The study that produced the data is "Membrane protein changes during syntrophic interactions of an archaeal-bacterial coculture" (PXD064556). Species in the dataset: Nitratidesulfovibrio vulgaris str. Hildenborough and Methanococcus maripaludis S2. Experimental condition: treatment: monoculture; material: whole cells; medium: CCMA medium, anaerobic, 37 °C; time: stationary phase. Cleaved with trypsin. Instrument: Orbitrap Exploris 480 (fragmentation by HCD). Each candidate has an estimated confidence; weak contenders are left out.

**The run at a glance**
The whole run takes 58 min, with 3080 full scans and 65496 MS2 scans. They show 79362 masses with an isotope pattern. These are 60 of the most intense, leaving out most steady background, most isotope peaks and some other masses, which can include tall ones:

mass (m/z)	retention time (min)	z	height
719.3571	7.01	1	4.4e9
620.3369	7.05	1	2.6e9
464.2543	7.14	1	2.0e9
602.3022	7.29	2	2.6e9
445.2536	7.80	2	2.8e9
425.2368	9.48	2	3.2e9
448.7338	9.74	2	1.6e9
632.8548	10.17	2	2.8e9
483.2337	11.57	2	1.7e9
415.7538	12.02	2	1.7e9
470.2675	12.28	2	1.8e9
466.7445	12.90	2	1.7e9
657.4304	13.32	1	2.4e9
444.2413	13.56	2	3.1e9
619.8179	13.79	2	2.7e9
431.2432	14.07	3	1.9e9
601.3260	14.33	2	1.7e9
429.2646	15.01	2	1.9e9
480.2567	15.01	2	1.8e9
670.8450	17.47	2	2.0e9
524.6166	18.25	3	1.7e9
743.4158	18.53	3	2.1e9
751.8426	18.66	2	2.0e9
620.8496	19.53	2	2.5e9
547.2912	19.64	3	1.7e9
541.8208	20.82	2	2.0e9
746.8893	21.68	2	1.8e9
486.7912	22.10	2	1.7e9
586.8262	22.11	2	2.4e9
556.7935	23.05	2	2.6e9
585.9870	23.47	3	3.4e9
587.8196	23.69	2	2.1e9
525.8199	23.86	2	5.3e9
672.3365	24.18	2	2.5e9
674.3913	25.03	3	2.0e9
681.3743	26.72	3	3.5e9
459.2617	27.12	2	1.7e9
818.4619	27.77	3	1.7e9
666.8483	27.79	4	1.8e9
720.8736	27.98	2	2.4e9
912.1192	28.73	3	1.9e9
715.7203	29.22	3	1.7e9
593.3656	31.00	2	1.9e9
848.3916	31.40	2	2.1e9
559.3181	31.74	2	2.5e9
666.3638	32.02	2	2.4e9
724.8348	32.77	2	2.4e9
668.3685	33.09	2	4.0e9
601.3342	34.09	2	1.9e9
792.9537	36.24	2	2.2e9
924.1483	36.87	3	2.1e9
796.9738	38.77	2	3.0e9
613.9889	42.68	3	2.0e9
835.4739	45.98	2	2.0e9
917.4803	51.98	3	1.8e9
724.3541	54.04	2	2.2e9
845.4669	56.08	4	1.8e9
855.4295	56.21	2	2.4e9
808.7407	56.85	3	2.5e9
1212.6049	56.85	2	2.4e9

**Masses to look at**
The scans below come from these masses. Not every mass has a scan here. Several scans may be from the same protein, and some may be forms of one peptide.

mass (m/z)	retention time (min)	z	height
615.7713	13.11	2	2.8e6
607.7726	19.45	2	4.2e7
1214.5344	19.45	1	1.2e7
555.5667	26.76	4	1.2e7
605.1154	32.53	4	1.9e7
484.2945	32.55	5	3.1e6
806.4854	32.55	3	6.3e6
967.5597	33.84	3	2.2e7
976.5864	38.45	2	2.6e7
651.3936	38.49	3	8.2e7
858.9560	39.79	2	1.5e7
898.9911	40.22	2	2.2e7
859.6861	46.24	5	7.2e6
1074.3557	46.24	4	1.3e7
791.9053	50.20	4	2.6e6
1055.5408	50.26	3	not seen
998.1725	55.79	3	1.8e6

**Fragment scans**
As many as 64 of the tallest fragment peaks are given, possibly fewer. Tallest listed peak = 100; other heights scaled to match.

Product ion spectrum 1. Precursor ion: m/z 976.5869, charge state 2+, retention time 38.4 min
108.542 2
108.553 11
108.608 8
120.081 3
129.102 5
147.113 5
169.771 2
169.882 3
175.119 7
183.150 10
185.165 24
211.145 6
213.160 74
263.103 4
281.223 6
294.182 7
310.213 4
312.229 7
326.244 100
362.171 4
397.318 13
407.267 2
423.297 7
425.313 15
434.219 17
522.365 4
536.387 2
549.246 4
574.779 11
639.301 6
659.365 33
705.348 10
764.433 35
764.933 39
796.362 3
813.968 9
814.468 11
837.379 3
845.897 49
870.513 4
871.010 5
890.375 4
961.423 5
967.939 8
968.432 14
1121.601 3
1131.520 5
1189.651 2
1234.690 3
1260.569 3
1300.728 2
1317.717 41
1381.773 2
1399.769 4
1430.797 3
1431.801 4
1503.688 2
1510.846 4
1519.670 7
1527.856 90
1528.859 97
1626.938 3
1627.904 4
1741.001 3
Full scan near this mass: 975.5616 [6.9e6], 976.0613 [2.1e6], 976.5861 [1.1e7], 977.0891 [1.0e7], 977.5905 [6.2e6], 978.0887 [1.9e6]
Leading candidate: IVLVPIPNETARLEIFK (secure)
Protein: CDC48 cell division cycle protein family member (MMP0176, Q6M0U2)
Annotation: y(1) = 147.113, y(2) = 294.182, y(3) = 407.267, y(11) = 1317.717, y(11)^2+ = 659.365, y(12) = 1430.797, y(13) = 1527.856, y(13)^2+ = 764.433, y(14) = 1626.938, y(14)^2+ = 813.968, y(15)^2+ = 870.513, b(2) = 213.160, b(3) = 326.244, b(4) = 425.313, b(5) = 522.365, y(1)-H2O = 129.102, a(2) = 185.165, a(4) = 397.318, internal PI-CO = 183.150, internal PI = 211.145, internal LVP = 310.213, internal VLV = 312.229, internal LVPI = 423.297, F immonium = 120.081, y(13)^2+ iso1 = 764.933, y(14)^2+ iso1 = 814.468, y(15)^2+ iso1 = 871.010, y(12) iso1 = 1431.801, y(13) iso1 = 1528.859

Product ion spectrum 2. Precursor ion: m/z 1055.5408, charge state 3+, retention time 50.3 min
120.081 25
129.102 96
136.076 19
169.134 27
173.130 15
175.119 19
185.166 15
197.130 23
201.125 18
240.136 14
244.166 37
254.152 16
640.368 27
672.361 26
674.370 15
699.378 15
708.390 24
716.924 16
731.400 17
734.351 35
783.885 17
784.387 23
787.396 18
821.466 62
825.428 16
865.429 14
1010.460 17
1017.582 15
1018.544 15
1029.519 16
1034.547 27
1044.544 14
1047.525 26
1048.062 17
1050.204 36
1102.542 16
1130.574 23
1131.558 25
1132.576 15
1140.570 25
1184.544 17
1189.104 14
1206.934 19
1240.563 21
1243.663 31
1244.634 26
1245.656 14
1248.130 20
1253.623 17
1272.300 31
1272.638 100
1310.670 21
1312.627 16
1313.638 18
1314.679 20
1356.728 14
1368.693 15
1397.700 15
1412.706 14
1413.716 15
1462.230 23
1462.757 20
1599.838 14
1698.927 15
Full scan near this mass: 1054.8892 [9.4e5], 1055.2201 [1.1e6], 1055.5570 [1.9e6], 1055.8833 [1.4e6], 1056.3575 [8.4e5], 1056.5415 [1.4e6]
Leading candidate: RGM(ox)DFGSSGVTEKVVNQLLTELDGLEEPK (probable)
Protein: CDC48 cell division cycle protein family member (MMP0176, Q6M0U2)
Annotation: y(2) = 244.166, y(6) = 672.361, y(7) = 787.396, y(9) = 1029.519, y(10) = 1130.574, y(11) = 1243.663, y(12) = 1356.728, b(10) = 1010.460, b(14)^2+ = 734.351, b(15)^2+ = 783.885, y(1)-H2O = 129.102, y(18)-H2O^2+ = 1018.544, F immonium = 120.081, b(15)^2+ iso1 = 784.387

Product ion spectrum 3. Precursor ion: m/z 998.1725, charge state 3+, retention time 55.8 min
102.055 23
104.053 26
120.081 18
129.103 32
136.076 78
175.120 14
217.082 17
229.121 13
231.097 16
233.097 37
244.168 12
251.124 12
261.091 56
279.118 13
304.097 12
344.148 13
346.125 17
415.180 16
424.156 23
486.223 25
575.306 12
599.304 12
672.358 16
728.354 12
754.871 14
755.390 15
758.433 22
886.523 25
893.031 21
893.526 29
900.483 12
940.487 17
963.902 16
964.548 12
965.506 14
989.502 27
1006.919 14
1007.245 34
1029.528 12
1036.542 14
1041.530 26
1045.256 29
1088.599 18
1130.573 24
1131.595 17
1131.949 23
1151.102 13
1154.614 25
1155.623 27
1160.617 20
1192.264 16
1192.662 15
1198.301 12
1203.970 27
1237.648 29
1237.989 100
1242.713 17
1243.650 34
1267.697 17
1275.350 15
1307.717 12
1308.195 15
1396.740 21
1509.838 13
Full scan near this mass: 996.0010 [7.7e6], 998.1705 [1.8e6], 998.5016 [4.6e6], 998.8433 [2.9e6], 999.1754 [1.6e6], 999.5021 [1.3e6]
Relative to scan 2, the neutral mass is about 172.10 Da lighter. Recurring here: that scan's y(2), y(6), y(9), y(10) and y(11).
Leading candidate: GMDFGSSGVTEKVVNQLLTELDGLEEPK (probable)
Protein: CDC48 cell division cycle protein family member (MMP0176, Q6M0U2)
Annotation: y(2) = 244.168, y(6) = 672.358, y(8) = 900.483, y(9) = 1029.528, y(10) = 1130.573, y(11) = 1243.650, b(3) = 304.097, b(15)^2+ = 754.871, y(1)-H2O = 129.103, E immonium = 102.055, M immonium = 104.053, F immonium = 120.081

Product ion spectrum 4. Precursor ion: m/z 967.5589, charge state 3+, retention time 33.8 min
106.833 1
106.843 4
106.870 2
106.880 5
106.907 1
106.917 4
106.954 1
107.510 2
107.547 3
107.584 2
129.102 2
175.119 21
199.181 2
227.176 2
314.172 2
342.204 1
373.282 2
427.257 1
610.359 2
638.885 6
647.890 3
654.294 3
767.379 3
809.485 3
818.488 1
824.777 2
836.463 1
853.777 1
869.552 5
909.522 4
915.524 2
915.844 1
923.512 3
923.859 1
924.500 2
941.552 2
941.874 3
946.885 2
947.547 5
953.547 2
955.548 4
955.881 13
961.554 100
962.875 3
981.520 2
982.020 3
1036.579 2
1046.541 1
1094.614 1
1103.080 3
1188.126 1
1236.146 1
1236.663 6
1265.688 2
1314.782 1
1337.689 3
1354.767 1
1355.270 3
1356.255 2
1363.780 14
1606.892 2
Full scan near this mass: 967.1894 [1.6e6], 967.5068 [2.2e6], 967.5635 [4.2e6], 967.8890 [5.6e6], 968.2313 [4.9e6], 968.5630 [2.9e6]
Leading candidate: DVVIIAATNRPDILDQALLRPGRLDR (uncertain)
Protein: CDC48 cell division cycle protein family member (MMP0176, Q6M0U2), if the peptide is right
Annotation: y(1) = 175.119, y(11)^2+ = 647.890, y(14)^2+ = 818.488, b(3) = 314.172, b(4) = 427.257, b(12) = 1265.688, b(15) = 1606.892, b(25)^2+ = 1363.780, y(11)-H2O^2+ = 638.885, y(14)-H2O^2+ = 809.485, y(16)-H2O^2+ = 915.524, b(10)-NH3 = 1036.579, b(25)-H2O^2+ = 1354.767, b(25)-NH3^2+ = 1355.270, precursor-H2O^3+ = 961.554, internal II-CO = 199.181, internal II = 227.176, internal DIL = 342.204

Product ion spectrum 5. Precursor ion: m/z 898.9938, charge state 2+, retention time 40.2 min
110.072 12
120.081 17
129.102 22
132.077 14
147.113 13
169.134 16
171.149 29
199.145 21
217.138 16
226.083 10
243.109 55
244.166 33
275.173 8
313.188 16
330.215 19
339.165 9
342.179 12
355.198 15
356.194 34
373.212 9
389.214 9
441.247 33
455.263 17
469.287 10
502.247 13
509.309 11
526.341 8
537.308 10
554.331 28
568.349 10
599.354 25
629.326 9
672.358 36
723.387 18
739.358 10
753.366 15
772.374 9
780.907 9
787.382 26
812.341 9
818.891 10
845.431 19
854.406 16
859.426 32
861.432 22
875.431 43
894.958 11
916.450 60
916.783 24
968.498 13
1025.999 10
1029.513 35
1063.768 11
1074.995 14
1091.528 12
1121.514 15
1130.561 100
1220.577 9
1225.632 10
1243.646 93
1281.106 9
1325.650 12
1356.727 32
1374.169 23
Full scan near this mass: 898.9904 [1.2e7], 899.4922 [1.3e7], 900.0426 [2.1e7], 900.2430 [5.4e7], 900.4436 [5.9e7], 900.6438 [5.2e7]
Against scan 3, the neutral mass is about 1195.52 Da lighter. The peaks in common include scan 3's y(2), y(6), y(9), y(10) and y(11).
Leading candidate: VVNQLLTELDGLEEPK (secure)
Protein: CDC48 cell division cycle protein family member (MMP0176, Q6M0U2)
Annotation: y(1) = 147.113, y(2) = 244.166, y(3) = 373.212, y(4) = 502.247, y(6) = 672.358, y(7) = 787.382, y(9) = 1029.513, y(10) = 1130.561, y(11) = 1243.646, y(12) = 1356.727, b(2) = 199.145, b(3) = 313.188, b(4) = 441.247, b(5) = 554.331, y(1)-H2O = 129.102, y(3)-H2O = 355.198, y(11)-H2O = 1225.632, b(5)-NH3 = 537.308, a(2) = 171.149, internal NQ = 243.109, internal VNQ = 342.179, internal NQL = 356.194, internal VNQL = 455.263

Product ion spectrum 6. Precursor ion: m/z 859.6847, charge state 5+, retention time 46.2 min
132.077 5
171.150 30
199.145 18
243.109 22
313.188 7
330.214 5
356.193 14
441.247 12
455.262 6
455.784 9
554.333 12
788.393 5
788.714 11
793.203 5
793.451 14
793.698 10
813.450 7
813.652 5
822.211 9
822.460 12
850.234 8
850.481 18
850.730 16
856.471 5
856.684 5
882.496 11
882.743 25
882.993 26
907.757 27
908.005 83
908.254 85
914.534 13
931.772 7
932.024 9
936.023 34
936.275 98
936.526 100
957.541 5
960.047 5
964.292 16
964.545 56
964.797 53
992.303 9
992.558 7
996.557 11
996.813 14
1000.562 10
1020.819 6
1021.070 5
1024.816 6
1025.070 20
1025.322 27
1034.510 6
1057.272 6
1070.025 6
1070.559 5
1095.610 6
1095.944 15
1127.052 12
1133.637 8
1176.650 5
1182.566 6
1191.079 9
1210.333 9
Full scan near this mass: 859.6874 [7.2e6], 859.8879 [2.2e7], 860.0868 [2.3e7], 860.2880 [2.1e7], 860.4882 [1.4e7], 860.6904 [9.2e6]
Relative to scan 5, this peptide measures about 2497.41 Da heavier. Shared peaks include scan 5's b(2), b(3), b(4) and b(5).
Leading candidate: VVNQLLTELDGLEEPKDVVIIAATNRPDILDQALLRPGR (probable)
Protein: CDC48 cell division cycle protein family member (MMP0176, Q6M0U2)
Annotation: y(8)^2+ = 455.784, y(25)^3+ = 914.534, y(26)^3+ = 957.541, y(27)^3+ = 1000.562, y(29)^3+ = 1057.272, y(30)^3+ = 1095.610, b(2) = 199.145, b(3) = 313.188, b(4) = 441.247, b(5) = 554.333, a(2) = 171.150, y(30)^3+ iso1 = 1095.944

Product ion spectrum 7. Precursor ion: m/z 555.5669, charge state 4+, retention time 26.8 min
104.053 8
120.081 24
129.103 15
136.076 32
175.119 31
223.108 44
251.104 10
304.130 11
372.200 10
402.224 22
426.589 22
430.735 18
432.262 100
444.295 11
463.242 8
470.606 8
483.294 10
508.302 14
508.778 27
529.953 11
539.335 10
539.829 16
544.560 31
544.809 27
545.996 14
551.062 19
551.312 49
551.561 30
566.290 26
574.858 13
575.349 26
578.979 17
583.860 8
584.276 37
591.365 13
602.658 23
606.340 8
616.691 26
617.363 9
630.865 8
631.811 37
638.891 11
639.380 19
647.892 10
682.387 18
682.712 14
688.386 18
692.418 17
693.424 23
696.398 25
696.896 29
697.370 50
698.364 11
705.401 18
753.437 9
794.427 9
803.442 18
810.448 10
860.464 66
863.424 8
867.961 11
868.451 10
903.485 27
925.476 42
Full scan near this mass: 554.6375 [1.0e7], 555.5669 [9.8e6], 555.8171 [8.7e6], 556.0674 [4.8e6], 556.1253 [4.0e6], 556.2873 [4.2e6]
Leading candidate: TNRPDILDQALLRPGRLDR (probable)
Protein: CDC48 cell division cycle protein family member (MMP0176, Q6M0U2)
Annotation: y(1) = 175.119, y(10)^2+ = 583.860, y(11)^2+ = 647.892, y(11)^3+ = 432.262, y(12)^2+ = 705.401, y(12)^3+ = 470.606, y(13)^3+ = 508.302, y(14)^3+ = 545.996, y(16)^3+ = 616.691, b(3) = 372.200, b(5) = 584.276, b(6) = 697.370, b(7) = 810.448, b(8) = 925.476, b(8)^2+ = 463.242, b(16)^3+ = 606.340, b(18)^3+ = 682.387, y(8)-NH3^2+ = 483.294, y(9)-H2O^2+ = 539.335, y(9)-NH3^2+ = 539.829, y(10)-H2O^2+ = 574.858, y(10)-NH3^2+ = 575.349, y(11)-H2O^2+ = 638.891, y(11)-NH3^2+ = 639.380, y(12)-H2O^2+ = 696.398, y(12)-NH3^2+ = 696.896, y(13)-NH3^2+ = 753.437, precursor-H2O^4+ = 551.062, precursor-NH3^4+ = 551.312, precursor-NH3^4+ iso1 = 551.561

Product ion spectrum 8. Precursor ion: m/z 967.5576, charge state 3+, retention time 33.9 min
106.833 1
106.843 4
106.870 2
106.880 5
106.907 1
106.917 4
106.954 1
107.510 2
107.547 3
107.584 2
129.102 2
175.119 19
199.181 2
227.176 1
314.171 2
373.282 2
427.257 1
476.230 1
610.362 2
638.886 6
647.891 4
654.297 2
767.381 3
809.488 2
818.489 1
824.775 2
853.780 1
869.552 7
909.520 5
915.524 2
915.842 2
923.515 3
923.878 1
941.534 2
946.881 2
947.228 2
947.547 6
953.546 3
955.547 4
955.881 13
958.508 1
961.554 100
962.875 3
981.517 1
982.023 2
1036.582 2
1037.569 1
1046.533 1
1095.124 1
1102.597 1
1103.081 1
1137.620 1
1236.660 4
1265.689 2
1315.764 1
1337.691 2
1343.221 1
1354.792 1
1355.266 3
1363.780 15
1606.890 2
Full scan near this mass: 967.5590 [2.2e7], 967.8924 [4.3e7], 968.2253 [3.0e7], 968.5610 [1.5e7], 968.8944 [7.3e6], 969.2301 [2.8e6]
Relative to scan 7, this peptide measures about 681.41 Da heavier. The peaks in common include that scan's y(1) and y(11)^2+. Moved by the same mass: scan 7's b(5) to 1265.689 (b(12) here), b(8) to 1606.890 (b(15) here).
Leading candidate: DVVIIAATNRPDILDQALLRPGRLDR (uncertain)
Protein: CDC48 cell division cycle protein family member (MMP0176, Q6M0U2), if the peptide is right
Annotation: y(1) = 175.119, y(11)^2+ = 647.891, y(14)^2+ = 818.489, b(3) = 314.171, b(4) = 427.257, b(12) = 1265.689, b(15) = 1606.890, b(25)^2+ = 1363.780, y(11)-H2O^2+ = 638.886, y(14)-H2O^2+ = 809.488, y(16)-H2O^2+ = 915.524, b(10)-NH3 = 1036.582, b(25)-NH3^2+ = 1355.266, precursor-H2O^3+ = 961.554, internal II-CO = 199.181, internal II = 227.176

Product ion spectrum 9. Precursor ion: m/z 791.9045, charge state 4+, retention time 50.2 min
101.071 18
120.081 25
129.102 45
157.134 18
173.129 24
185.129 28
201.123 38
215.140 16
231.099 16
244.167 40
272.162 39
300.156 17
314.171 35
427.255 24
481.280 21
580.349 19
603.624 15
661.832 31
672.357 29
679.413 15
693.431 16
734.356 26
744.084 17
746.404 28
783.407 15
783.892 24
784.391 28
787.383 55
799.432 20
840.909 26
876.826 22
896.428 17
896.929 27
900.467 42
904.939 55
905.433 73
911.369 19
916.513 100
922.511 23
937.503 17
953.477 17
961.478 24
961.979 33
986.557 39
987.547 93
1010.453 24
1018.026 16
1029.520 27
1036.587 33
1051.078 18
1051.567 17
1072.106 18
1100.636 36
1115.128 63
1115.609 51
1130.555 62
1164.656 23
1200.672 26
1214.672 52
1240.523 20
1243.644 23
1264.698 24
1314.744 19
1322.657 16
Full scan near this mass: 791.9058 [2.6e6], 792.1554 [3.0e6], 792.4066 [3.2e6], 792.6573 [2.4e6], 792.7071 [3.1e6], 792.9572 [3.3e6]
Same neutral mass as scan 2, in a different charge state and at about the same time. Recurring here: that scan's b(14)^2+, b(15)^2+, y(2), y(6), y(7), y(9), y(10) and y(11).
Leading candidate: RGM(ox)DFGSSGVTEKVVNQLLTELDGLEEPK (secure)
Protein: CDC48 cell division cycle protein family member (MMP0176, Q6M0U2)
Annotation: y(2) = 244.167, y(6) = 672.357, y(7) = 787.383, y(8) = 900.467, y(9) = 1029.520, y(10) = 1130.555, y(11) = 1243.644, b(9) = 911.369, b(10) = 1010.453, b(12) = 1240.523, b(14)^2+ = 734.356, b(15)^2+ = 783.892, b(16)^2+ = 840.909, b(17)^2+ = 904.939, b(17)^3+ = 603.624, b(18)^2+ = 961.478, b(19)^2+ = 1018.026, y(1)-H2O = 129.102, b(17)-NH3^2+ = 896.428, internal GLE = 300.156, Q immonium = 101.071, F immonium = 120.081, b(15)^2+ iso1 = 784.391, b(17)-NH3^2+ iso1 = 896.929, b(17)^2+ iso1 = 905.433, b(18)^2+ iso1 = 961.979

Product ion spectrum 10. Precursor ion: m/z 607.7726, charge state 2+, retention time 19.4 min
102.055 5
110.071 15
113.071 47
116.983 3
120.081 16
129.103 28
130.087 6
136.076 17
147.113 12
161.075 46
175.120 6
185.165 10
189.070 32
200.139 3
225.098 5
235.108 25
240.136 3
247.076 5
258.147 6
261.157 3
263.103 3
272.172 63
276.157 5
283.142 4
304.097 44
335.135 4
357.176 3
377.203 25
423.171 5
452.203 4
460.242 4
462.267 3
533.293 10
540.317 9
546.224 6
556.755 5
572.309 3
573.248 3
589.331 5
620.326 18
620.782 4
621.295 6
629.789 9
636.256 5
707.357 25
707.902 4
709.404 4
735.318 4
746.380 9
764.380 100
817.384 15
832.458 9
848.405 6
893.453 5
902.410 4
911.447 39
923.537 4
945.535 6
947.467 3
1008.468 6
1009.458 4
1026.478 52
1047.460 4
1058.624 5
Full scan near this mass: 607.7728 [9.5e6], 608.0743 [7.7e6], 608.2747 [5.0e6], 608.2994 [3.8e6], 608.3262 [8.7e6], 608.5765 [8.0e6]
Leading candidate: GMDFGSSGVTEK (secure)
Protein: CDC48 cell division cycle protein family member (MMP0176, Q6M0U2)
Annotation: y(1) = 147.113, y(2) = 276.157, y(3) = 377.203, y(5) = 533.293, y(6) = 620.326, y(7) = 707.357, y(8) = 764.380, y(9) = 911.447, y(10) = 1026.478, b(2) = 189.070, b(3) = 304.097, y(1)-H2O = 129.103, y(1)-NH3 = 130.087, y(2)-H2O = 258.147, y(10)-H2O = 1008.468, y(10)-NH3 = 1009.458, a(2) = 161.075, internal DF-CO = 235.108, internal MD = 247.076, internal DF = 263.103, E immonium = 102.055, F immonium = 120.081
Looks chimeric with: HSYKQEEINEILIDKAKENK (4+, m/z 608.08): b(2) = 225.098, y(2) = 261.157, y(5) = 589.331, y(7) = 832.458, y(8) = 945.535, y(9) = 1058.624

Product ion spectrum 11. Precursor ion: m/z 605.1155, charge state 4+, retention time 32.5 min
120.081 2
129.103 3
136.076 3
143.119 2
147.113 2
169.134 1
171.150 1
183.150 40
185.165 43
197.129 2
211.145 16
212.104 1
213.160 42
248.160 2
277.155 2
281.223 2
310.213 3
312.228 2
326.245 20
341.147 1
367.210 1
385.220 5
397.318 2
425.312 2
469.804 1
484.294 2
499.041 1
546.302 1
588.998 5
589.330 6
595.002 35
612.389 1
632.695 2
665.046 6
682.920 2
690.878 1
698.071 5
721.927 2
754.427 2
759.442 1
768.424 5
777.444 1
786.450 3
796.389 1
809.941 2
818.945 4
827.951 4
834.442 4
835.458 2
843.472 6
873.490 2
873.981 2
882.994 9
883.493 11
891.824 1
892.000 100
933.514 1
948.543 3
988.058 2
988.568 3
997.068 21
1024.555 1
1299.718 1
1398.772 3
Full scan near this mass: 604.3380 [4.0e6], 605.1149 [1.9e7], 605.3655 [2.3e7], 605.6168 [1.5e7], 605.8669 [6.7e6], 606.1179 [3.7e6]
Relative to scan 1, this peptide measures about 465.27 Da heavier. Recurring here: that scan's b(2), b(3), b(4) and y(1). Moved by the same mass, divided by the ion's charge: that scan's y(11)^2+ to 892.000 (y(15)^2+ here), y(13)^2+ to 997.068 (y(17)^2+ here).
Leading candidate: IVLVPIPNETARLEIFKVHTK (secure)
Protein: CDC48 cell division cycle protein family member (MMP0176, Q6M0U2)
Annotation: y(1) = 147.113, y(2) = 248.160, y(3) = 385.220, y(4) = 484.294, y(5) = 612.389, y(12)^2+ = 721.927, y(13)^2+ = 786.450, y(14)^2+ = 843.472, y(15)^2+ = 892.000, y(15)^3+ = 595.002, y(16)^2+ = 948.543, y(16)^3+ = 632.695, y(17)^2+ = 997.068, y(17)^3+ = 665.046, y(18)^3+ = 698.071, b(2) = 213.160, b(3) = 326.245, b(4) = 425.312, y(1)-H2O = 129.103, y(3)-H2O = 367.210, y(13)-H2O^2+ = 777.444, y(15)-H2O^2+ = 882.994, y(15)-NH3^2+ = 883.493, y(17)-H2O^2+ = 988.058, a(2) = 185.165, a(4) = 397.318, internal VP-CO = 169.134, internal PI-CO = 183.150, internal VP = 197.129, internal PI = 211.145, internal PN = 212.104, internal LVP = 310.213, internal VLV = 312.228, internal PNE = 341.147, F immonium = 120.081, y(17)-H2O^2+ iso1 = 988.568

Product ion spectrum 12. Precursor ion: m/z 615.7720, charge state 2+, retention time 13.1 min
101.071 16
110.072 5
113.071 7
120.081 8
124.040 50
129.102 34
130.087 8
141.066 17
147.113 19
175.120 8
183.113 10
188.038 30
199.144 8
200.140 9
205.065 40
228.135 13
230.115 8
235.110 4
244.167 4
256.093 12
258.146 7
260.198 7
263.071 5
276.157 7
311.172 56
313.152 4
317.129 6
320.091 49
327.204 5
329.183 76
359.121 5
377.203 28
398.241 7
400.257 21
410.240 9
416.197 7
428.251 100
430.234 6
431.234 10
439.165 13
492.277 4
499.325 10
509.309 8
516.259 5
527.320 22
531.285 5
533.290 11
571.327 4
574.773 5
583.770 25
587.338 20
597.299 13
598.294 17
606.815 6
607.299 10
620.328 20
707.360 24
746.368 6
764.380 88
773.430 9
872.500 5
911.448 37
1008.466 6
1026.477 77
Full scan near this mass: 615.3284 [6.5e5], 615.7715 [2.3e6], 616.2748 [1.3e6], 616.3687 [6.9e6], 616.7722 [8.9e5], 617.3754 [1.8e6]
Compared with scan 10, the neutral mass is about 16.00 Da heavier. The peaks in common include scan 10's y(2), y(3), y(5), y(6), y(7), y(8), y(9) and y(10). Moved by the same mass: that scan's b(2) to 205.065, b(3) to 320.091.
Leading candidate: GM(ox)DFGSSGVTEK (secure)
Protein: CDC48 cell division cycle protein family member (MMP0176, Q6M0U2)
Annotation: y(1) = 147.113, y(2) = 276.157, y(3) = 377.203, y(5) = 533.290, y(6) = 620.328, y(7) = 707.360, y(8) = 764.380, y(9) = 911.448, y(10) = 1026.477, b(2) = 205.065, b(3) = 320.091, y(1)-H2O = 129.102, y(1)-NH3 = 130.087, y(2)-H2O = 258.146, y(8)-H2O = 746.368, y(10)-H2O = 1008.466, b(2)-CH4SO = 141.066, b(3)-CH4SO = 256.093, precursor-CH4SO^2+ = 583.770, F immonium = 120.081

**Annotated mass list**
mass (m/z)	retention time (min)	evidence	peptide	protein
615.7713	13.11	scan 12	GM(ox)DFGSSGVTEK	CDC48 cell division cycle protein family member (Q6M0U2)
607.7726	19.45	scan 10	GMDFGSSGVTEK	CDC48 cell division cycle protein family member (Q6M0U2)
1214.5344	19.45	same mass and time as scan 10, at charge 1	GMDFGSSGVTEK	CDC48 cell division cycle protein family member (Q6M0U2)
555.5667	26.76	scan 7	TNRPDILDQALLRPGRLDR	CDC48 cell division cycle protein family member (Q6M0U2)
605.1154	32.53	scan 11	IVLVPIPNETARLEIFKVHTK	CDC48 cell division cycle protein family member (Q6M0U2)
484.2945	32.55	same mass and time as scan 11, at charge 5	IVLVPIPNETARLEIFKVHTK	CDC48 cell division cycle protein family member (Q6M0U2)
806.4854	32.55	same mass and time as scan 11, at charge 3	IVLVPIPNETARLEIFKVHTK	CDC48 cell division cycle protein family member (Q6M0U2)
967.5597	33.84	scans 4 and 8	DVVIIAATNRPDILDQALLRPGRLDR (uncertain)	CDC48 cell division cycle protein family member (Q6M0U2), if the peptide is right
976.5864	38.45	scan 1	IVLVPIPNETARLEIFK	CDC48 cell division cycle protein family member (Q6M0U2)
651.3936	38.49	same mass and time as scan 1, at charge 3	IVLVPIPNETARLEIFK	CDC48 cell division cycle protein family member (Q6M0U2)
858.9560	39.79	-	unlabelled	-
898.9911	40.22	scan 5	VVNQLLTELDGLEEPK	CDC48 cell division cycle protein family member (Q6M0U2)
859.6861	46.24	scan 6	VVNQLLTELDGLEEPKDVVIIAATNRPDILDQALLRPGR	CDC48 cell division cycle protein family member (Q6M0U2)
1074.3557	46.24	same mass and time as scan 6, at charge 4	VVNQLLTELDGLEEPKDVVIIAATNRPDILDQALLRPGR	CDC48 cell division cycle protein family member (Q6M0U2)
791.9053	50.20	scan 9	RGM(ox)DFGSSGVTEKVVNQLLTELDGLEEPK	CDC48 cell division cycle protein family member (Q6M0U2)
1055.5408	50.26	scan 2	RGM(ox)DFGSSGVTEKVVNQLLTELDGLEEPK	CDC48 cell division cycle protein family member (Q6M0U2)
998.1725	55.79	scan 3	GMDFGSSGVTEKVVNQLLTELDGLEEPK	CDC48 cell division cycle protein family member (Q6M0U2)

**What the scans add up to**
- Scans 1, 2, 3, 5, 6, 7, 9, 10, 11 and 12: 8 peptides of CDC48 cell division cycle protein family member (MMP0176, Q6M0U2). These scans cover residues 616-691 of its 788 residues. Scans 4 and 8 may belong here too.